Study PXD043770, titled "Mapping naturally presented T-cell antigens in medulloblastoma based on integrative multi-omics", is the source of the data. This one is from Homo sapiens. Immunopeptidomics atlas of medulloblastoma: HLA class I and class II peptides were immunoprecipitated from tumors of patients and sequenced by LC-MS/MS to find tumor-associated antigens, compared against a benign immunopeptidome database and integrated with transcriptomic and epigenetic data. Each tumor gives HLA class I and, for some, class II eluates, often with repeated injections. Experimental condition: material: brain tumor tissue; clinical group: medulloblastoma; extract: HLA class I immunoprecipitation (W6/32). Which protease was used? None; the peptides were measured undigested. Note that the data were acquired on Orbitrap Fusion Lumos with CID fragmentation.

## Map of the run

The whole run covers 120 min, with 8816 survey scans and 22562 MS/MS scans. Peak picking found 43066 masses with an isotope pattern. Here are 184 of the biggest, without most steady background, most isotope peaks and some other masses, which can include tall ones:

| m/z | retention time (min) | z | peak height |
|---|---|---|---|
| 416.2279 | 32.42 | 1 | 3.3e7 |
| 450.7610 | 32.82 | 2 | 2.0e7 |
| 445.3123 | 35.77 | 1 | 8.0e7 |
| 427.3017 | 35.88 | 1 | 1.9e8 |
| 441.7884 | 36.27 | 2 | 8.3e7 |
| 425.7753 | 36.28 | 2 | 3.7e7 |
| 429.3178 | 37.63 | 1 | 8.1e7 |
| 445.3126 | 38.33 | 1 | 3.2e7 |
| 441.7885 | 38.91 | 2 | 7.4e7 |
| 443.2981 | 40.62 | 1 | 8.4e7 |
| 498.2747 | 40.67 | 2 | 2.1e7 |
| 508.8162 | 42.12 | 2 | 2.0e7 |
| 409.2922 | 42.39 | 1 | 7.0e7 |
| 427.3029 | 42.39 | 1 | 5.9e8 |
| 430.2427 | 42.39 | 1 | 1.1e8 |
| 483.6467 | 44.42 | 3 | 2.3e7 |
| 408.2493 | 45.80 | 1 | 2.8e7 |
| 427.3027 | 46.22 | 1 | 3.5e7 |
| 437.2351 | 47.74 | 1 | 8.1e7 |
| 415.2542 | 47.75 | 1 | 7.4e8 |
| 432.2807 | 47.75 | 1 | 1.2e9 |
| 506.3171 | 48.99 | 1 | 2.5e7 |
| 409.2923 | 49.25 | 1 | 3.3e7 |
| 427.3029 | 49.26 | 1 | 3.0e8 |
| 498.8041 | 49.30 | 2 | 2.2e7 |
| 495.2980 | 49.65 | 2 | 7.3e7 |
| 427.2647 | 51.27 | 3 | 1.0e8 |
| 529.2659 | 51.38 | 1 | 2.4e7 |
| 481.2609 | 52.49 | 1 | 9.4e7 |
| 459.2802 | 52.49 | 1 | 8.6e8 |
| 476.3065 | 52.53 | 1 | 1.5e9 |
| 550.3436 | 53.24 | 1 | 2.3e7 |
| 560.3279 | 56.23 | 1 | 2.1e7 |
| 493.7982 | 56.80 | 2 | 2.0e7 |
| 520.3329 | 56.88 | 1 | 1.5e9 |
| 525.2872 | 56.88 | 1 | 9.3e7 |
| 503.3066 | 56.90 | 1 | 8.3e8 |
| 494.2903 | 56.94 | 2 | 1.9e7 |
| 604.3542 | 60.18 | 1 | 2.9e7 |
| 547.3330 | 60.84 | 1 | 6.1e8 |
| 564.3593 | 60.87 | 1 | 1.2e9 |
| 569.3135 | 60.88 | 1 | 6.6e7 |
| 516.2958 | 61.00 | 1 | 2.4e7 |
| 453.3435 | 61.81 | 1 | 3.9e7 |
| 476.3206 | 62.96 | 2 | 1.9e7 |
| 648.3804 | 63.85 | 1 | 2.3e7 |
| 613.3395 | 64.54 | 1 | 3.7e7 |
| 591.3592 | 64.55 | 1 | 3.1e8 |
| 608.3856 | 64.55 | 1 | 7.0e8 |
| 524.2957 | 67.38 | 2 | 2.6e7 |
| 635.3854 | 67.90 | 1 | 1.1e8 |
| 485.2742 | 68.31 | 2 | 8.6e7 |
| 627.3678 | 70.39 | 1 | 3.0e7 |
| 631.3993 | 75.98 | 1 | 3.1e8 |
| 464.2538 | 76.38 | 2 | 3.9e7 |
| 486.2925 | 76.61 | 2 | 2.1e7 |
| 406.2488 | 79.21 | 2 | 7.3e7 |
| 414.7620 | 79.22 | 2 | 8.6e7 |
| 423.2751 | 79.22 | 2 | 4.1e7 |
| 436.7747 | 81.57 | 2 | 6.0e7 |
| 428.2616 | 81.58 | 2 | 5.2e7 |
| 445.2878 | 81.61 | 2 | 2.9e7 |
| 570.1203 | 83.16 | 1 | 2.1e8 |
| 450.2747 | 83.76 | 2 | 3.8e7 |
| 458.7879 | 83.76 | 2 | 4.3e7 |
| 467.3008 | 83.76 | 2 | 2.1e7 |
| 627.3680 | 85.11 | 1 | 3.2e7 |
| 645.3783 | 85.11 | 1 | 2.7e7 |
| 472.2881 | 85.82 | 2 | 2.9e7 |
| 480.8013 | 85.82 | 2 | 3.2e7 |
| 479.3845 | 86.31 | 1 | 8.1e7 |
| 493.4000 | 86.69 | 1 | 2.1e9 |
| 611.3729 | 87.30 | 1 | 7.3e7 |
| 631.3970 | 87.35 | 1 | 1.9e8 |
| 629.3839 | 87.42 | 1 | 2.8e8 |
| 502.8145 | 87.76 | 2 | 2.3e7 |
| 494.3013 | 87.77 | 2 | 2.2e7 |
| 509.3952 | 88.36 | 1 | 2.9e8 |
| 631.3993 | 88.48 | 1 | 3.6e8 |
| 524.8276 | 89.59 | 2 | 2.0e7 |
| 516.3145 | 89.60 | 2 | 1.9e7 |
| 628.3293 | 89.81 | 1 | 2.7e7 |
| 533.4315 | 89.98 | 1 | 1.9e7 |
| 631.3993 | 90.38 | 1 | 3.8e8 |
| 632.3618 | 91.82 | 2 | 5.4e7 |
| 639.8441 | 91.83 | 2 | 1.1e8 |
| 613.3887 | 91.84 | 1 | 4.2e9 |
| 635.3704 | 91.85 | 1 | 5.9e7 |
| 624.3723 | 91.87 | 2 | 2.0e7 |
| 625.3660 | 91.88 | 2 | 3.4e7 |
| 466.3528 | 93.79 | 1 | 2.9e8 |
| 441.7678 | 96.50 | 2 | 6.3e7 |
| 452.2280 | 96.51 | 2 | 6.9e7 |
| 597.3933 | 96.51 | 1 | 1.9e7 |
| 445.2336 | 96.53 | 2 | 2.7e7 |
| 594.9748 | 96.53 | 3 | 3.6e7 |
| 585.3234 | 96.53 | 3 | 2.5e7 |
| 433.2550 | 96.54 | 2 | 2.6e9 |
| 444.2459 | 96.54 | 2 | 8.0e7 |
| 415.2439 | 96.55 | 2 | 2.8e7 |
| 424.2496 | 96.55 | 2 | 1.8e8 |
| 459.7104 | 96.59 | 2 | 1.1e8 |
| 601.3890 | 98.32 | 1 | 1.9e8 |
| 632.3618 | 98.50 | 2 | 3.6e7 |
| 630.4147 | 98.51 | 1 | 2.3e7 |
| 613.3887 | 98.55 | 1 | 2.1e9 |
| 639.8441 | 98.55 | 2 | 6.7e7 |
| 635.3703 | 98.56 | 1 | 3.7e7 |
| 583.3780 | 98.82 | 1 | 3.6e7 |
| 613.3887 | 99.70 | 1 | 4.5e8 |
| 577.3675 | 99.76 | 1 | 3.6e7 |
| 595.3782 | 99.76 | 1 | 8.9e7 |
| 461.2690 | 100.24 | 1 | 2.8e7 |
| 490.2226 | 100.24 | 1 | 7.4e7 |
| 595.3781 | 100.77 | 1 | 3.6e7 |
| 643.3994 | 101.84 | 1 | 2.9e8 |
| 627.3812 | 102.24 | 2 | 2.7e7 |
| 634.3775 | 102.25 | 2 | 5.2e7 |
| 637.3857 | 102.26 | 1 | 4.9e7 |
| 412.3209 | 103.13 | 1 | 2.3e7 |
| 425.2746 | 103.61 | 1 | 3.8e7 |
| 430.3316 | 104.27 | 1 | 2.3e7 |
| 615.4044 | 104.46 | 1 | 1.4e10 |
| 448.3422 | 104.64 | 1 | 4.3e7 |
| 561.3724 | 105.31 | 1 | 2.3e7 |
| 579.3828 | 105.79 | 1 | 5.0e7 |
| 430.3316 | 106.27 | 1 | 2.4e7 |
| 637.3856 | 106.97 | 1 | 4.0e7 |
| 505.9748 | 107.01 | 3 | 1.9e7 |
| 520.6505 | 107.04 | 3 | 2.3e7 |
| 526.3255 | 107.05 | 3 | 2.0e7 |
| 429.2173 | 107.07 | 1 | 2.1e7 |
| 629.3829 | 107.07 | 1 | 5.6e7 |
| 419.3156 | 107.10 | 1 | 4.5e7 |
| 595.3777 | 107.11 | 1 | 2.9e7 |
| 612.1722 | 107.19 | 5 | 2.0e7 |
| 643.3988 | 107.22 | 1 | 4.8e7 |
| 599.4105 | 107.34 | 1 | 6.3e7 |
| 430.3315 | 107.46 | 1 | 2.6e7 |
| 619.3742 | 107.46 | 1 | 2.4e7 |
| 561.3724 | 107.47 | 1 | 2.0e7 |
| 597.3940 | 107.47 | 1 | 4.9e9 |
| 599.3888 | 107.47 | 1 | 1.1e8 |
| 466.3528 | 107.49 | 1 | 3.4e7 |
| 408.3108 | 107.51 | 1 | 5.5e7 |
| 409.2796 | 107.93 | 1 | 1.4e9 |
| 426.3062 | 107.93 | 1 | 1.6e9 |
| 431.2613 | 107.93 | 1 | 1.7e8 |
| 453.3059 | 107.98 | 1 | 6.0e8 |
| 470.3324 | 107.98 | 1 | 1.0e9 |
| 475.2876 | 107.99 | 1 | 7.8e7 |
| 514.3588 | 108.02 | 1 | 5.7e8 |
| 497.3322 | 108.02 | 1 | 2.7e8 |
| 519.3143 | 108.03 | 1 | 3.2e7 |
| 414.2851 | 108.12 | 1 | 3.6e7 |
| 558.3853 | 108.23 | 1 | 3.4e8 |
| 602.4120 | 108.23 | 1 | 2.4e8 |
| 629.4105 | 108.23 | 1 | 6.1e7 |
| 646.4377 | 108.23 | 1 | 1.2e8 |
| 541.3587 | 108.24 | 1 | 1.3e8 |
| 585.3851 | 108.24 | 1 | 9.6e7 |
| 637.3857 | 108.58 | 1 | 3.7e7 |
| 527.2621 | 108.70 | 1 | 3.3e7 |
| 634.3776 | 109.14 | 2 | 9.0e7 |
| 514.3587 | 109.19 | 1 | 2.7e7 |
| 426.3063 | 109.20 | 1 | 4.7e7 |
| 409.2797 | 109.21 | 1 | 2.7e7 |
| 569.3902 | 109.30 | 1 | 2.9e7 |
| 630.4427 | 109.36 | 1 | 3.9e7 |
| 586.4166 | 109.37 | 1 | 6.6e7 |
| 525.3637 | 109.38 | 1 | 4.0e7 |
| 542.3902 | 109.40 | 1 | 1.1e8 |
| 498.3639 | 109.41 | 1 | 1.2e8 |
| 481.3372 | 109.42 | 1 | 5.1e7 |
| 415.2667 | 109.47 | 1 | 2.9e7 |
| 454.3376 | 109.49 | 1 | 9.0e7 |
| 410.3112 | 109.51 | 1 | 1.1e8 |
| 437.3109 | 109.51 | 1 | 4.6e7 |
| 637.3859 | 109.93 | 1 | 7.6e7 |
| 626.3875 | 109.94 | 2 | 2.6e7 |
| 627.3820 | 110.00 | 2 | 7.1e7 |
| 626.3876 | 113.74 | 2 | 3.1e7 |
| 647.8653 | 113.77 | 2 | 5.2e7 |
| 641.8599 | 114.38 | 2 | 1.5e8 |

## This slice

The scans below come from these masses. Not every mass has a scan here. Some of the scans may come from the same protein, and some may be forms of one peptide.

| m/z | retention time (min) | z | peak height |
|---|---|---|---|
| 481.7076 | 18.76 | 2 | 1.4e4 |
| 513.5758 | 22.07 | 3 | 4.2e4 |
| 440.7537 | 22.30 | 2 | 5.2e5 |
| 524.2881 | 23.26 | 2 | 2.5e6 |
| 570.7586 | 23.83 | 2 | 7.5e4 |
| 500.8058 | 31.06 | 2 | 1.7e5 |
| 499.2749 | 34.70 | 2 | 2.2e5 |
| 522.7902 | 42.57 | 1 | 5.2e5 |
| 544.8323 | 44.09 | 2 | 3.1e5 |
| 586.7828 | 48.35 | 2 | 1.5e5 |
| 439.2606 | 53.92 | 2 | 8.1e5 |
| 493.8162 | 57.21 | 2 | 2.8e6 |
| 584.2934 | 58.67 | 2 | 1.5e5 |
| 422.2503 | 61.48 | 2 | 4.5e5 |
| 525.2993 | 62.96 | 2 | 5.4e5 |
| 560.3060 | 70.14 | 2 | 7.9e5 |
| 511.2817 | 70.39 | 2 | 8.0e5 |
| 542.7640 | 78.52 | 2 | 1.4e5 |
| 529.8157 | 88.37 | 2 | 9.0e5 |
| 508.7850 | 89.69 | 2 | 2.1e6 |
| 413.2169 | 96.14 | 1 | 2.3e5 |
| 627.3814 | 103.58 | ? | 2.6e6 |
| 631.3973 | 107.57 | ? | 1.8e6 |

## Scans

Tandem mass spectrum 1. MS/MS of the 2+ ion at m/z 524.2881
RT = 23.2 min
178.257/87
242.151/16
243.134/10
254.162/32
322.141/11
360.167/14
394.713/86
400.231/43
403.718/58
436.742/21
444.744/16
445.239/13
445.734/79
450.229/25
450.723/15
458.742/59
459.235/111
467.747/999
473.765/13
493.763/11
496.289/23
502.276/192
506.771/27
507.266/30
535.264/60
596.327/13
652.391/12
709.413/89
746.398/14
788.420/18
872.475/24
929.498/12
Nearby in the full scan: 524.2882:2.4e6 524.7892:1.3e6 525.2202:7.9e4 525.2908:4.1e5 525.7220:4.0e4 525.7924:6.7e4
Candidate sequences:
* TGYGRPRQI (99%)
Source protein: Transgelin (TAGLN, Q01995)
Peak identities: 473.765 y8^2+, 322.141 b3, 535.264 b5, 788.420 b7, 394.713 b7^2+, 458.742 b8^2+, 242.151 y2-H2O, 243.134 y2-NH3, 496.289 y4-NH3, 652.391 y5-NH3, 709.413 y6-NH3, 872.475 y7-NH3, 436.742 y7-NH3^2+, 929.498 y8-NH3, 450.229 b8-NH3^2+, 507.266 a5

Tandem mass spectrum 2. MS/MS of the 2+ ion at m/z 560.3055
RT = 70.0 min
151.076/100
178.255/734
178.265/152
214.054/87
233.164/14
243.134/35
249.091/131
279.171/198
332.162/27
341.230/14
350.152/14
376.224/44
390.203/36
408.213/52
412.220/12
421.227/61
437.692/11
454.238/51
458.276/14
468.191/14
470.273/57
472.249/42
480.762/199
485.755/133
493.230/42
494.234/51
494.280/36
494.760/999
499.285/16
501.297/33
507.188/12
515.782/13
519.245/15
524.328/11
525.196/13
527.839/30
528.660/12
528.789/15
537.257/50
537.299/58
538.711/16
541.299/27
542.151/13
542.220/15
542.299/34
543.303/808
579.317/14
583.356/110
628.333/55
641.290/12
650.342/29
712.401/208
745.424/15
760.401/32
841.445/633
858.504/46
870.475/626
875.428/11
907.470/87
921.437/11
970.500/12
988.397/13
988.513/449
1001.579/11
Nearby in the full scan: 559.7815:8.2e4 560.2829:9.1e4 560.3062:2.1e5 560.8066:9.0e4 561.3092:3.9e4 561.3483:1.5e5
Candidate sequences:
* RLAELEEFI (99%)
Source protein: Clathrin heavy chain 1 (CLTC, Q00610)
Peak identities: 279.171 y2, 408.213 y3, 537.257 y4, 650.342 y5, 341.230 b3, 470.273 b4, 583.356 b5, 712.401 b6, 841.445 b7, 421.227 b7^2+, 988.513 b8, 494.760 b8^2+, 390.203 y3-H2O, 519.245 y4-H2O, 412.220 b7-H2O^2+, 970.500 b8-H2O, 485.755 b8-H2O^2+, 243.134 int(EL)

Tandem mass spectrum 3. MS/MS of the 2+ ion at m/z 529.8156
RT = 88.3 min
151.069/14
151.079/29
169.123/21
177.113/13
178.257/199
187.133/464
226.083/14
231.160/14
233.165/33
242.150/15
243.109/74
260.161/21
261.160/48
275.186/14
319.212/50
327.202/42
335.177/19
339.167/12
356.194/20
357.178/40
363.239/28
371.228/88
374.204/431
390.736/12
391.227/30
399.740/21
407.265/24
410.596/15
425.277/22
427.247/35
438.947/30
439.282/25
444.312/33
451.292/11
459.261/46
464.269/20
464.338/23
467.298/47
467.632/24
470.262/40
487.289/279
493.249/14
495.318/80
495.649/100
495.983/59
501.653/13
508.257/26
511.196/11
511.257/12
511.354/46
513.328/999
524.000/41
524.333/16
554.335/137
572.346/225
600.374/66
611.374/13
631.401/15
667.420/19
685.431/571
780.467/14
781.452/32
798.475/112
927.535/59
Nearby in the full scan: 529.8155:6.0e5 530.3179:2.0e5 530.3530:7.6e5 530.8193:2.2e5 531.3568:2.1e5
Candidate sequences:
* FLPTILNQL (99%)
Source protein: Dedicator of cytokinesis protein 9 (DOCK9, Q9BZ29)
Peak identities: 260.161 y2, 374.204 y3, 487.289 y4, 600.374 y5, 798.475 y7, 261.160 b2, 459.261 b4, 572.346 b5, 685.431 b6, 927.535 b8, 242.150 y2-H2O, 356.194 y3-H2O, 357.178 y3-NH3, 470.262 y4-NH3, 780.467 y7-H2O, 554.335 b5-H2O, 667.420 b6-H2O, 233.165 a2, 243.109 int(NQ), 425.277 int(LPTI)

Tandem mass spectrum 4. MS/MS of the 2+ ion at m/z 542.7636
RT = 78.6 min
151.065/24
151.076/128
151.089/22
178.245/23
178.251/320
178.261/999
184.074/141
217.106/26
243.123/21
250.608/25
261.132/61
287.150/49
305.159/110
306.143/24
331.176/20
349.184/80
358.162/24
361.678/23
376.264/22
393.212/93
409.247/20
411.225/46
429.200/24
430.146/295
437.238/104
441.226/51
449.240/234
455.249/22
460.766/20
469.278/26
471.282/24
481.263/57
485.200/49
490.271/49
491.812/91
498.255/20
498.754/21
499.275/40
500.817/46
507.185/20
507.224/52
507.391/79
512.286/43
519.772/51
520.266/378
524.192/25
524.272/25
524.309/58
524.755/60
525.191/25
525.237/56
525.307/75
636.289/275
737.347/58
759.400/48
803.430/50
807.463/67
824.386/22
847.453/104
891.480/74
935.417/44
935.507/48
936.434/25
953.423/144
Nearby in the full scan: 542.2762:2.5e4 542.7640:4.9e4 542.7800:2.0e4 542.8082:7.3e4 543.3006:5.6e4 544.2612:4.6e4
Candidate sequences:
* SLFTPDYEL (90%)
Source protein: Tyrosine-protein kinase JAK2 (JAK2, O60674)
Peak identities: 636.289 y5, 737.347 y6, 449.240 b4, 824.386 b7, 953.423 b8, 935.417 b8-H2O

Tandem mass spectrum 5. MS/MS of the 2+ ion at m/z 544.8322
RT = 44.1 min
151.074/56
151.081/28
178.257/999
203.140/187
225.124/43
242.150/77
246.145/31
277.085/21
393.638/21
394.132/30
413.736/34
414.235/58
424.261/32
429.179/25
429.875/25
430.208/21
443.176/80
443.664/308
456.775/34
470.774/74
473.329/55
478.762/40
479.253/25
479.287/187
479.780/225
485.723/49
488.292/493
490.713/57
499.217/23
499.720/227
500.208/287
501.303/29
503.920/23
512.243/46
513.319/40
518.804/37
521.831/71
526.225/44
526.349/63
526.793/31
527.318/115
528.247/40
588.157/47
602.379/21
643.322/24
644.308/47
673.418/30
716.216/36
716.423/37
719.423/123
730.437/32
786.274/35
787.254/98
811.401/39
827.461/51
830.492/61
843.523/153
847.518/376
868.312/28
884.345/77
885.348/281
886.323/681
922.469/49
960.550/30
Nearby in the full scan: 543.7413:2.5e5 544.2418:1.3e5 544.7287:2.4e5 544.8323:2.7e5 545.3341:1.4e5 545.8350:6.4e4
Candidate sequences:
* IQKRFGLNI (99%)
Source protein: NADH dehydrogenase [ubiquinone] iron-sulfur protein 5 (NDUFS5, O43920)
Peak identities: 246.145 y2, 719.423 y6, 847.518 y7, 424.261 y7^2+, 488.292 y8^2+, 242.150 b2, 526.349 b4, 673.418 b5, 730.437 b6, 843.523 b7, 479.287 b8^2+, 830.492 y7-NH3, 479.780 y8-NH3^2+, 225.124 b2-NH3, 470.774 b8-NH3^2+

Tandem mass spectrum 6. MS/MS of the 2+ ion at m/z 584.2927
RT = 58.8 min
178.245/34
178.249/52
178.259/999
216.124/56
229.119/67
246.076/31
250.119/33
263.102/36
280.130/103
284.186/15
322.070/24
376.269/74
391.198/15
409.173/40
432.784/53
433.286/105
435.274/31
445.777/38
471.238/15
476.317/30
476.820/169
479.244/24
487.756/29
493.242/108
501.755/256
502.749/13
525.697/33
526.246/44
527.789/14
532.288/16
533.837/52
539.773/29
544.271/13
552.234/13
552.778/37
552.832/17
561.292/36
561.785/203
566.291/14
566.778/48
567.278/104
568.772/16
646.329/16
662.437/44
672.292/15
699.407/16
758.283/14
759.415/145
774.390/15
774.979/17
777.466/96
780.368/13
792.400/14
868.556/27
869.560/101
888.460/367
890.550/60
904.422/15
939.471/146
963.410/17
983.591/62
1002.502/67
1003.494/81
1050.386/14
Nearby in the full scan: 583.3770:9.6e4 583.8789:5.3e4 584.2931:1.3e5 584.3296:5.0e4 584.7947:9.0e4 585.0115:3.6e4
Candidate sequences:
* VEFRNLENF (99%)
Source protein: Olfactomedin-like protein 2B (OLFML2B, Q68BL8) (or a close relative)
Peak identities: 280.130 y2, 409.173 y3, 792.400 y6, 939.471 y7, 229.119 b2, 532.288 b4, 646.329 b5, 759.415 b6, 888.460 b7, 1002.502 b8, 501.755 b8^2+, 263.102 y2-NH3, 774.390 y6-H2O, 526.246 y8-NH3^2+, 493.242 b8-NH3^2+
Further peaks fit a co-eluting peptide: NYIDKVRFL (2+), giving 391.198 b3, 435.274 y3, 662.437 y5, 777.466 y6, 890.550 y7

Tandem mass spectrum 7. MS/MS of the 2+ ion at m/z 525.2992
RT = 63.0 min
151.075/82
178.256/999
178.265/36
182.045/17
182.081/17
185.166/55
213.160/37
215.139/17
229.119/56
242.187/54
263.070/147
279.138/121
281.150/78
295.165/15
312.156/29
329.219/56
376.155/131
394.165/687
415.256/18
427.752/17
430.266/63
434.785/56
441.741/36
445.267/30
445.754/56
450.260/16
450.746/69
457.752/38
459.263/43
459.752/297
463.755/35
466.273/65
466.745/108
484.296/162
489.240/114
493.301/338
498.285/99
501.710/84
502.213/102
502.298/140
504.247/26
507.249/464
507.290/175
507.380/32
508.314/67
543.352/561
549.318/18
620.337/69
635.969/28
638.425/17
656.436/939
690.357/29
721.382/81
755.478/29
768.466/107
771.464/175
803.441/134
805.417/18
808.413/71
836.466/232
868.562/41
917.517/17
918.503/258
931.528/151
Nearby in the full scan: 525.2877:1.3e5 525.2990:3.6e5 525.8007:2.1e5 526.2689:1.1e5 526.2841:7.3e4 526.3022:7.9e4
Candidate sequences:
* KLSTIIDM[Oxidation]L (99%)
Source protein: Olfactomedin-like protein 2B (OLFML2B, Q68BL8)
Peak identities: 279.138 y2, 394.165 y3, 507.249 y4, 620.337 y5, 721.382 y6, 808.413 y7, 242.187 b2, 329.219 b3, 430.266 b4, 543.352 b5, 656.436 b6, 771.464 b7, 918.503 b8, 459.752 b8^2+, 215.139 y2-CH4SO, 376.155 y3-H2O, 489.240 y4-H2O, 638.425 b6-H2O, 450.746 b8-H2O^2+, 493.301 parent-CH4SO^2+, 229.119 int(ID), 263.070 int(DM[Oxidation]), 415.256 int(LSTI)

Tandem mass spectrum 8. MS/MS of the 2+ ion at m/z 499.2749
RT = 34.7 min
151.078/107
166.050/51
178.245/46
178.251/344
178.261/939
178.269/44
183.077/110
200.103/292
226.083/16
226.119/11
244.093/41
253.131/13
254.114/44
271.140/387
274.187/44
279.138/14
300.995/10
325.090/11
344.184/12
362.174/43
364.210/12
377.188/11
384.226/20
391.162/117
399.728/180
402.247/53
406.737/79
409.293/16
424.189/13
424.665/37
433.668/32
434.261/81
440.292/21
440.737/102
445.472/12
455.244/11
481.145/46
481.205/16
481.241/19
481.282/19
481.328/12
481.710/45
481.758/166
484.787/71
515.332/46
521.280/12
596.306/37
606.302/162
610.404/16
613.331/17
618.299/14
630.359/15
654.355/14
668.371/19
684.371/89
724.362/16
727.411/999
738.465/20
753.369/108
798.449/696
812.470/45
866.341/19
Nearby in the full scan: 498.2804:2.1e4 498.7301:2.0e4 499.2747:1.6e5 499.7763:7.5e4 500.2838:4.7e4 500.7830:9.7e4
Candidate sequences:
* AQAPDLQRV (99%)
Source protein: 28S rRNA (cytosine(4447)-C(5))-methyltransferase (NOP2, P46087)
Peak identities: 274.187 y2, 402.247 y3, 515.332 y4, 630.359 y5, 727.411 y6, 364.210 y6^2+, 798.449 y7, 399.728 y7^2+, 200.103 b2, 271.140 b3, 596.306 b6, 724.362 b7, 440.737 b8^2+, 613.331 y5-NH3, 455.244 y8-NH3^2+, 183.077 b2-NH3, 253.131 b3-H2O, 254.114 b3-NH3

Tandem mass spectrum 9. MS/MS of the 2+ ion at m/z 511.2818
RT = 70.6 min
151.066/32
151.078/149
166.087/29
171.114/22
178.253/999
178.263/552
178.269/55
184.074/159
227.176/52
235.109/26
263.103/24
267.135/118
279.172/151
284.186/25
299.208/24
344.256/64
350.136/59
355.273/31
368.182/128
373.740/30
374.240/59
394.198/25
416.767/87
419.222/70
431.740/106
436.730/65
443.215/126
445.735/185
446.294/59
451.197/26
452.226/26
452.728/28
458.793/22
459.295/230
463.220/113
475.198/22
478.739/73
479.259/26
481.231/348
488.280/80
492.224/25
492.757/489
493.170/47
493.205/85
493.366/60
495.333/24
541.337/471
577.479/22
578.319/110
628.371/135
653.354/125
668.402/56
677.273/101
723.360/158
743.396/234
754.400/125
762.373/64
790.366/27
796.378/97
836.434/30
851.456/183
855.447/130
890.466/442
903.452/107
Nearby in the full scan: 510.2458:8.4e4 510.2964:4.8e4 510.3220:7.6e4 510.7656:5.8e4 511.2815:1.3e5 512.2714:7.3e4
Candidate sequences:
* GLKELSDFL (99%)
Source protein: eIF5-mimic protein 1 (BZW2, Q9Y6E2)
Peak identities: 279.172 y2, 394.198 y3, 481.231 y4, 723.360 y6, 851.456 y7, 171.114 b2, 299.208 b3, 541.337 b5, 628.371 b6, 743.396 b7, 890.466 b8, 445.735 b8^2+, 463.220 y4-H2O, 436.730 b8-H2O^2+, 350.136 int(SDF)
Further peaks fit a co-eluting peptide: VEVDPITTF (2+), giving 166.087 y1, 267.135 y2, 368.182 y3, 443.215 b4, 578.319 y5, 653.354 b6, 754.400 b7, 855.447 b8

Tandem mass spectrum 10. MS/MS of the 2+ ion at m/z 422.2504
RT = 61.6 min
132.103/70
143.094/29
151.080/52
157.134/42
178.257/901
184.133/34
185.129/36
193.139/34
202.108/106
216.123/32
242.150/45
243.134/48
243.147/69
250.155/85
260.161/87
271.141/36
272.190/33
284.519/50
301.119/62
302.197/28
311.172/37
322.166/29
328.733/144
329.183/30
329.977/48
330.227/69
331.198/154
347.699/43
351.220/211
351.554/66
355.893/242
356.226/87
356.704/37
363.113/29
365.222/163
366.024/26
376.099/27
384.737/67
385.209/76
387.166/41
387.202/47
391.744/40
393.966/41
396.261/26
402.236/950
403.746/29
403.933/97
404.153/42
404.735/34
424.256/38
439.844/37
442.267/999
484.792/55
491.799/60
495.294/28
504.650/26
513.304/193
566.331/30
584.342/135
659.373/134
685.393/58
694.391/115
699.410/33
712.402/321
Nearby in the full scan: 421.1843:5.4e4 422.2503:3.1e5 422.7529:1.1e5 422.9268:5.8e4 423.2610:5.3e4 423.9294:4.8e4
Candidate sequences:
* ALSGIAAQL (95%)
Source protein: Voltage-gated monoatomic cation channel TMEM109 (TMEM109, Q9BVC6)
Peak identities: 132.103 y1, 260.161 y2, 331.198 y3, 402.236 y4, 659.373 y7, 185.129 b2, 329.183 b4, 442.267 b5, 513.304 b6, 584.342 b7, 712.402 b8, 242.150 y2-H2O, 243.134 y2-NH3, 385.209 y4-NH3, 311.172 b4-H2O, 424.256 b5-H2O, 495.294 b6-H2O, 566.331 b7-H2O, 694.391 b8-H2O, 157.134 a2, 271.141 int(AAQ)

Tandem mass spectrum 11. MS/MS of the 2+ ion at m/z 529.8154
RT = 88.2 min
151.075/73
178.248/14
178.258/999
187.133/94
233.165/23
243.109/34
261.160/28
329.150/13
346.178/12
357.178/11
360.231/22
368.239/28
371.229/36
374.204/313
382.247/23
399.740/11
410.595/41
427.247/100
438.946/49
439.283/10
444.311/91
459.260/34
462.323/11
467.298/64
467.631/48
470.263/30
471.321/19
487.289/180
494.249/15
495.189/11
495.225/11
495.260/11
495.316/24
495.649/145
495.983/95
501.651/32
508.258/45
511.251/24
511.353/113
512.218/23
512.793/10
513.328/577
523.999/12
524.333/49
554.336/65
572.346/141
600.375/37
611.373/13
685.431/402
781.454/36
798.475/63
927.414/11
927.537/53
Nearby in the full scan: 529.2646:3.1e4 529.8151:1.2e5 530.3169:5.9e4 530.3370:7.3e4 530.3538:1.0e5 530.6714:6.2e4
Same precursor as scan 3 and at about the same time. Recurring here: that scan's b4, b5, b6, b8, y3, y4, y5 and y7.
Candidate sequences:
* FLPTILNQL (99%)
Source protein: Dedicator of cytokinesis protein 9 (DOCK9, Q9BZ29)
Peak identities: 374.204 y3, 487.289 y4, 600.375 y5, 798.475 y7, 261.160 b2, 459.260 b4, 572.346 b5, 685.431 b6, 927.537 b8, 357.178 y3-NH3, 470.263 y4-NH3, 554.336 b5-H2O, 233.165 a2

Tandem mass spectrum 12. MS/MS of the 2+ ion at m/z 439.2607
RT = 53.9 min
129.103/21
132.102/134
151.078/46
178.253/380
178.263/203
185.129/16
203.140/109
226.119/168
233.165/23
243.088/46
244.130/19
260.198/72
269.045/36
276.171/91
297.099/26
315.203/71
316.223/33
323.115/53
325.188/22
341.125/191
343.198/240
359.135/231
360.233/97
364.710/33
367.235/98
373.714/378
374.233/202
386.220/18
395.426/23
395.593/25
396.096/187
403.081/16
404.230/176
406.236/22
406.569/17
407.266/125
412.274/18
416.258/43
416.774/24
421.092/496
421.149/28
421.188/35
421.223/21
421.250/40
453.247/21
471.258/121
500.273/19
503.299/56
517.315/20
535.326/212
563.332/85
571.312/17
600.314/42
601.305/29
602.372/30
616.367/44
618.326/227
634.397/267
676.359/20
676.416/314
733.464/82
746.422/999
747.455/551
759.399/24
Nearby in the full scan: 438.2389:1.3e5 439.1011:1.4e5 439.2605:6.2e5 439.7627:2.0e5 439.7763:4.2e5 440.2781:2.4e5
Candidate sequences:
* GSVVQFKI (99%)
Source protein: Small ubiquitin-related modifier 2 (SUMO2, P61956) (or a close relative)
Peak identities: 132.102 y1, 260.198 y2, 407.266 y3, 535.326 y4, 634.397 y5, 733.464 y6, 367.235 y6^2+, 244.130 b3, 343.198 b4, 471.258 b5, 618.326 b6, 746.422 b7, 373.714 b7^2+, 517.315 y4-H2O, 226.119 b3-H2O, 325.188 b4-H2O, 453.247 b5-H2O, 600.314 b6-H2O, 601.305 b6-NH3, 364.710 b7-H2O^2+, 315.203 a4, 276.171 int(FK), 404.230 int(QFK), 503.299 int(VQFK)

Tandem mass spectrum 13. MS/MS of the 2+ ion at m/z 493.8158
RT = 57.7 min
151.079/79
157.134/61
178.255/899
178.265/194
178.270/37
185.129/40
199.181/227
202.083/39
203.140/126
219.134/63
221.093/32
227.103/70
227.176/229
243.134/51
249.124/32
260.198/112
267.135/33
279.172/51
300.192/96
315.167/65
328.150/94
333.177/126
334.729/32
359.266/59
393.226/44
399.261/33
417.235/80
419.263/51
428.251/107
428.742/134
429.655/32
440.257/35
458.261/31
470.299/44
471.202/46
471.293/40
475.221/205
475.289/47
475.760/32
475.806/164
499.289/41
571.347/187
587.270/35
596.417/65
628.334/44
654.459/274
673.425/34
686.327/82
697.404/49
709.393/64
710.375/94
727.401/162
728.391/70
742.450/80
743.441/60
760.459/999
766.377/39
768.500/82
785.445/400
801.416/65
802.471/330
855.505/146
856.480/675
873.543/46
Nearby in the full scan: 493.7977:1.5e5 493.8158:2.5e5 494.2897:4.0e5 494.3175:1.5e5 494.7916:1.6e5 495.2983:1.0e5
Candidate sequences:
* ILSKLVNSL (99%)
Source protein: Transgelin (TAGLN, Q01995)
Peak identities: 219.134 y2, 333.177 y3, 673.425 y6, 760.459 y7, 873.543 y8, 227.176 b2, 654.459 b6, 768.500 b7, 315.167 y3-H2O, 742.450 y7-H2O, 419.263 b8-H2O^2+, 199.181 a2
Further peaks fit a co-eluting peptide: KLSEIDVAL (2+), giving 203.140 y2, 417.235 y4, 458.261 b4, 571.347 b5, 785.445 b7, 856.480 b8

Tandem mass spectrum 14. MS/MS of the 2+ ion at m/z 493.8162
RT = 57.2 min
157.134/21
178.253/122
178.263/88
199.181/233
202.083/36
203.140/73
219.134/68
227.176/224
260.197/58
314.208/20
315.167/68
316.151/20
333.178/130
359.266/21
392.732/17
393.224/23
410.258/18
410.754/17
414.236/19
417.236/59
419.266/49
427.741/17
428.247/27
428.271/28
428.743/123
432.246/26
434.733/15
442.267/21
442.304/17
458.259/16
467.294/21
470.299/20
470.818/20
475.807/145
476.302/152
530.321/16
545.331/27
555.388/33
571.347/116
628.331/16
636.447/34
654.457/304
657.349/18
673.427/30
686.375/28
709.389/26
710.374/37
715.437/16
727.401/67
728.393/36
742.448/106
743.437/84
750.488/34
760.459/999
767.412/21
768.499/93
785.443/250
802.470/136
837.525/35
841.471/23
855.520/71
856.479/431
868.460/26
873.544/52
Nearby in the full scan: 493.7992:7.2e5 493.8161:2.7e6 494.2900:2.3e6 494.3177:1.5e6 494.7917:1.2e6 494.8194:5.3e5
The same precursor as scan 13 and at about the same time. Recurring here: that scan's b2, b6, b7, y2, y3, y6, y7 and y8.
Candidate sequences:
* ILSKLVNSL (99%)
Source protein: Transgelin (TAGLN, Q01995)
Peak identities: 219.134 y2, 333.178 y3, 432.246 y4, 545.331 y5, 673.427 y6, 760.459 y7, 873.544 y8, 227.176 b2, 314.208 b3, 442.304 b4, 555.388 b5, 654.457 b6, 768.499 b7, 428.271 b8^2+, 315.167 y3-H2O, 316.151 y3-NH3, 414.236 y4-H2O, 742.448 y7-H2O, 743.437 y7-NH3, 636.447 b6-H2O, 750.488 b7-H2O, 837.525 b8-H2O, 419.266 b8-H2O^2+, 199.181 a2, 202.083 int(NS)
Further peaks fit a co-eluting peptide: KLSEIDVAL (2+), giving 203.140 y2, 417.236 y4, 458.259 b4, 530.321 y5, 571.347 b5, 686.375 b6, 785.443 b7, 856.479 b8

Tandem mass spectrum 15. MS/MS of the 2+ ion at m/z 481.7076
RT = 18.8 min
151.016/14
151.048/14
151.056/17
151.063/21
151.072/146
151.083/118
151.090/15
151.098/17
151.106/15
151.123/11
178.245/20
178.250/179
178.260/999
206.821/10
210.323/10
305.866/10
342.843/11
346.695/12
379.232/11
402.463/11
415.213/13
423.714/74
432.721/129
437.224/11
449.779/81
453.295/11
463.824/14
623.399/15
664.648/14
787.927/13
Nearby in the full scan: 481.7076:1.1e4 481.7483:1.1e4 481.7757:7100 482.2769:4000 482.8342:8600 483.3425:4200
Candidate sequences: unidentified

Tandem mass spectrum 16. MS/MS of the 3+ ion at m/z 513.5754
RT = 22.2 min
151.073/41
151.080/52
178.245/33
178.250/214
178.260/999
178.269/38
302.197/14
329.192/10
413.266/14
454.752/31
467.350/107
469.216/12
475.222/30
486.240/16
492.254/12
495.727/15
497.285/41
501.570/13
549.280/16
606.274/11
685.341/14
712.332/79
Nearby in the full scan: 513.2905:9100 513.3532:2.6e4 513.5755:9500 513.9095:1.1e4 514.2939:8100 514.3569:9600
Candidate sequences:
* NRGASQAGM[Oxidation]TGYGRP (90%)
Source protein: Transgelin (TAGLN, Q01995)
Peak identities: 329.192 y3, 492.254 y4, 549.280 y5, 606.274 y12^2+, 486.240 b5, 685.341 b7, 495.727 b10^2+, 712.332 b14^2+, 475.222 y4-NH3, 469.216 b5-NH3

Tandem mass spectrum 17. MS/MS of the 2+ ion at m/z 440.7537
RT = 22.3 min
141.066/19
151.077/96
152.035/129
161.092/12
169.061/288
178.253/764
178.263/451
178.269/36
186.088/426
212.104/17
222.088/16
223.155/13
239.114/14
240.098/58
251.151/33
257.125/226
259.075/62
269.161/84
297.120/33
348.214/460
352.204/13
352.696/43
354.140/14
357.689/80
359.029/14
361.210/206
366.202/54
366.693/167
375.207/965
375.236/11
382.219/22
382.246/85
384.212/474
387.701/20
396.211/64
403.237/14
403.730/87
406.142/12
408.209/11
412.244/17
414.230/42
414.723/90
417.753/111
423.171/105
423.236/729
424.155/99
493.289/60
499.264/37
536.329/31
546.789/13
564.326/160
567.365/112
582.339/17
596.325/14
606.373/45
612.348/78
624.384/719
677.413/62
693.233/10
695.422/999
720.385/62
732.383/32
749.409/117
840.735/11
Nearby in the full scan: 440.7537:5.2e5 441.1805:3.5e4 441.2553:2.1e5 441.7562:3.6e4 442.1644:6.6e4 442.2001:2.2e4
Candidate sequences:
* GQAGGKLHI (99%)
Source protein: Clathrin heavy chain 1 (CLTC, Q00610)
Peak identities: 269.161 y2, 382.246 y3, 567.365 y5, 624.384 y6, 695.422 y7, 348.214 y7^2+, 412.244 y8^2+, 186.088 b2, 257.125 b3, 499.264 b6, 612.348 b7, 749.409 b8, 375.207 b8^2+, 251.151 y2-H2O, 403.730 y8-NH3^2+, 169.061 b2-NH3, 239.114 b3-H2O, 240.098 b3-NH3, 297.120 b4-NH3, 354.140 b5-NH3, 732.383 b8-NH3, 366.202 b8-H2O^2+, 366.693 b8-NH3^2+

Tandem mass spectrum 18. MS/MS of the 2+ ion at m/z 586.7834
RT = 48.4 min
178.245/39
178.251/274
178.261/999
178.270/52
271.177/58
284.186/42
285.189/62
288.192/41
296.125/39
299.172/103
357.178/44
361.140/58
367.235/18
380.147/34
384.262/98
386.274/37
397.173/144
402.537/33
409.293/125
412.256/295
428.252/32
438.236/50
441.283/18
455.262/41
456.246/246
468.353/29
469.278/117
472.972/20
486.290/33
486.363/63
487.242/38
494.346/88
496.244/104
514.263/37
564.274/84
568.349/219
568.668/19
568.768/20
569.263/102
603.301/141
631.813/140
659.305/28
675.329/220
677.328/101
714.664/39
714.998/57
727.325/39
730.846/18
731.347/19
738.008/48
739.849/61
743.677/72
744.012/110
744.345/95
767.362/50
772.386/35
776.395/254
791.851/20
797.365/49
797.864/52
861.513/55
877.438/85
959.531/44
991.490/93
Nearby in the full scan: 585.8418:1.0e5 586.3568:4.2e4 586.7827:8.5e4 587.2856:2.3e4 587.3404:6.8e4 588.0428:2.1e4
Candidate sequences:
* DERIYVTNY (99%)
Source protein: Olfactomedin-like protein 2B (OLFML2B, Q68BL8)
Peak identities: 296.125 y2, 397.173 y3, 496.244 y4, 659.305 y5, 772.386 y6, 514.263 b4, 677.328 b5, 776.395 b6, 877.438 b7, 991.490 b8, 380.147 y3-NH3, 487.242 b8-H2O^2+

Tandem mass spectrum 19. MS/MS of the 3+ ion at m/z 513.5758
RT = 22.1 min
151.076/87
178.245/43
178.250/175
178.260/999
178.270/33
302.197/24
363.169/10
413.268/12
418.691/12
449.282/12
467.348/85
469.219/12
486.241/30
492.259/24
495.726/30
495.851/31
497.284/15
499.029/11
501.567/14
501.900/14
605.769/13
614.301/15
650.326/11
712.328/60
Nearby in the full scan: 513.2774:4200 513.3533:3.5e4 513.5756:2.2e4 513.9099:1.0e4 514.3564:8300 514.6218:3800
The same precursor as scan 16 and at about the same time. Shared peaks include scan 16's b5, b10^2+, b14^2+ and y4.
Candidate sequences:
* NRGASQAGM[Oxidation]TGYGRP (90%)
Source protein: Transgelin (TAGLN, Q01995)
Peak identities: 492.259 y4, 650.326 y6, 486.241 b5, 614.301 b6, 495.726 b10^2+, 605.769 b12^2+, 712.328 b14^2+, 418.691 y8-H2O^2+, 469.219 b5-NH3, 363.169 b8-NH3^2+

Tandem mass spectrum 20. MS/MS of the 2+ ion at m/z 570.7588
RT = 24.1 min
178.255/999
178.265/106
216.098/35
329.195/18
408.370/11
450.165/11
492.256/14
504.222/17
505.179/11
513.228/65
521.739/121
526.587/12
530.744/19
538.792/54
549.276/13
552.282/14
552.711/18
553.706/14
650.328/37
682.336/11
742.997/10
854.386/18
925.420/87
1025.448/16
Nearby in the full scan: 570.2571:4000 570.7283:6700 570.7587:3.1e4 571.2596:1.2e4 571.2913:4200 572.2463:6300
Against scan 16, the neutral mass is about 398.20 Da lighter. Shared peaks include that scan's y3, y4 and y5. Shifted by that mass, divided by the ion's charge: that scan's b14^2+ to 513.228 (b10^2+ here).
Candidate sequences:
* SQAGM[Oxidation]TGYGRP (99%)
Source protein: Transgelin (TAGLN, Q01995)
Peak identities: 329.195 y3, 492.256 y4, 549.276 y5, 650.328 y6, 854.386 y8, 925.420 y9, 216.098 b2, 1025.448 b10, 513.228 b10^2+, 504.222 b10-H2O^2+

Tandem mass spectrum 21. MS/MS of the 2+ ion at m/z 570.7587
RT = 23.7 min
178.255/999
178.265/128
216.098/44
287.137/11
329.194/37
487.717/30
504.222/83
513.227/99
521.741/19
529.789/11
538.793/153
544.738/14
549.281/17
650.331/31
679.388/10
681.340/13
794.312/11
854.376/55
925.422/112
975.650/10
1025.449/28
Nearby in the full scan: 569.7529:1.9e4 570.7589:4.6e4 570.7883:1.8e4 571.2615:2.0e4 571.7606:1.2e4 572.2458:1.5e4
Same precursor as scan 20 and at about the same time. Recurring here: that scan's b2, b10, b10^2+, y3, y5, y6, y8 and y9.
Candidate sequences:
* SQAGM[Oxidation]TGYGRP (99%)
Source protein: Transgelin (TAGLN, Q01995)
Peak identities: 329.194 y3, 549.281 y5, 650.331 y6, 854.376 y8, 925.422 y9, 216.098 b2, 287.137 b3, 1025.449 b10, 513.227 b10^2+, 794.312 b8-H2O, 504.222 b10-H2O^2+

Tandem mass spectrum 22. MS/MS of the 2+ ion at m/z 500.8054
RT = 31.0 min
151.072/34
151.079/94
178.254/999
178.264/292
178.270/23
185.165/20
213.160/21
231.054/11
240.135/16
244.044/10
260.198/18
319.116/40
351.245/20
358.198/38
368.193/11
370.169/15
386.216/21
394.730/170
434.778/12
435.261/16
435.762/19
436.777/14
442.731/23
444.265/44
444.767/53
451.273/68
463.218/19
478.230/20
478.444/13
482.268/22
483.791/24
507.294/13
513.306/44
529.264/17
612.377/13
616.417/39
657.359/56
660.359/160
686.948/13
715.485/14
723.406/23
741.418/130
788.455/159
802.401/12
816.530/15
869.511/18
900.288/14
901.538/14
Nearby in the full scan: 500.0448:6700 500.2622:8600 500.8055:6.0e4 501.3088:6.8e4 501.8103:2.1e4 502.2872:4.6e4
Candidate sequences:
* VLKGDVEKL (99%)
Source protein: Actin-related protein 2 (ACTR2, P61160)
Peak identities: 260.198 y2, 660.359 y6, 788.455 y7, 394.730 y7^2+, 901.538 y8, 451.273 y8^2+, 213.160 b2, 513.306 b5, 612.377 b6, 741.418 b7, 869.511 b8, 435.261 b8^2+, 386.216 y7-NH3^2+, 723.406 b7-H2O, 185.165 a2

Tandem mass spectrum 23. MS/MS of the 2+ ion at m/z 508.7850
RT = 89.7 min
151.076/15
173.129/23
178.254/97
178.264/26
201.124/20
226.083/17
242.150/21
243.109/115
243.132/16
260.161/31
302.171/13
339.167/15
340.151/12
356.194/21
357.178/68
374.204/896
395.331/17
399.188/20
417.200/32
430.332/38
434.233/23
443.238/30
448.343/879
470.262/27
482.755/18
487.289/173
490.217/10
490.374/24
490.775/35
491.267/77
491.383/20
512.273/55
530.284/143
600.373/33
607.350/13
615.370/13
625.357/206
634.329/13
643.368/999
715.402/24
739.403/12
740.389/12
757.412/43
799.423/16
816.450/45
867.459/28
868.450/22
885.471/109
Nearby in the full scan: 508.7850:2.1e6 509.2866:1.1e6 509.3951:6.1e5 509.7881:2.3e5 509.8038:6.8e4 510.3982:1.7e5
Candidate sequences:
* SLTDLLNQL (99%)
Source protein: Nipped-B-like protein (NIPBL, Q6KC79)
Peak identities: 260.161 y2, 374.204 y3, 487.289 y4, 600.373 y5, 715.402 y6, 816.450 y7, 201.124 b2, 302.171 b3, 417.200 b4, 530.284 b5, 643.368 b6, 757.412 b7, 885.471 b8, 242.150 y2-H2O, 243.132 y2-NH3, 356.194 y3-H2O, 357.178 y3-NH3, 470.262 y4-NH3, 799.423 y7-NH3, 399.188 b4-H2O, 512.273 b5-H2O, 625.357 b6-H2O, 739.403 b7-H2O, 740.389 b7-NH3, 867.459 b8-H2O, 868.450 b8-NH3, 173.129 a2, 615.370 a6, 243.109 int(NQ)

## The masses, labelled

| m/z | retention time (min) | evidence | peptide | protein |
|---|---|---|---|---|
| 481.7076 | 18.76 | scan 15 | not assigned | - |
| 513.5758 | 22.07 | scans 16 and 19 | NRGASQAGM[Oxidation]TGYGRP | TAGLN |
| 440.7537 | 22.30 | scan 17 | GQAGGKLHI | CLTC |
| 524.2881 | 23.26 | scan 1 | TGYGRPRQI | TAGLN |
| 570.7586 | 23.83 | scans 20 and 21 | SQAGM[Oxidation]TGYGRP | TAGLN |
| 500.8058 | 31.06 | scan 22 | VLKGDVEKL | ACTR2 |
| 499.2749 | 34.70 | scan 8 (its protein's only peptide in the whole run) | AQAPDLQRV | NOP2 (rests on one peptide) |
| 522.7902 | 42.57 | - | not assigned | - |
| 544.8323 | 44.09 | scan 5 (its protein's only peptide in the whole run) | IQKRFGLNI | NDUFS5 (rests on one peptide) |
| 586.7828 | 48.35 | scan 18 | DERIYVTNY | OLFML2B |
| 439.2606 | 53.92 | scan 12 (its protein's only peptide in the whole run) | GSVVQFKI | SUMO2 (or a close relative) (rests on one peptide) |
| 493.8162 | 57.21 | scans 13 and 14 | ILSKLVNSL | TAGLN |
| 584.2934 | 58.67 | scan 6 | VEFRNLENF | OLFML2B (or a close relative) |
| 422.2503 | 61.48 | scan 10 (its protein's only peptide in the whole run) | ALSGIAAQL | TMEM109 (rests on one peptide) |
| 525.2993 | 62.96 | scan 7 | KLSTIIDM[Oxidation]L | OLFML2B |
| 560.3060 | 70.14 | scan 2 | RLAELEEFI | CLTC |
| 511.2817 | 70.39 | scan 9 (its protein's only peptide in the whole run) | GLKELSDFL | BZW2 (rests on one peptide) |
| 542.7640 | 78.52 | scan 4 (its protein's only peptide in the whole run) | SLFTPDYEL | JAK2 (rests on one peptide) |
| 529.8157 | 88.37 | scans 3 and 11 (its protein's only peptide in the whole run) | FLPTILNQL | DOCK9 (rests on one peptide) |
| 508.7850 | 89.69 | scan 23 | SLTDLLNQL | NIPBL |
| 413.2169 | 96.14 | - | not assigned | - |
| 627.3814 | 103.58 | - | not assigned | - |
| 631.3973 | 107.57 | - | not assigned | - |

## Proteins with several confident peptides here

- Scans 1, 13, 14, 16, 19, 20 and 21: 4 peptides of Transgelin (TAGLN, Q01995). These scans cover residues 61-69 and 182-199 of its 201 residues.
- Scans 2 and 17: 2 peptides of Clathrin heavy chain 1 (CLTC, Q00610). These scans cover residues 222-230 and 1182-1190 of its 1675 residues.
- Scans 6, 7 and 18: 3 peptides of Olfactomedin-like protein 2B (OLFML2B, Q68BL8). These scans cover residues 146-154, 525-533 and 540-548 of its 750 residues. 1 of the peptides could also come from a close relative.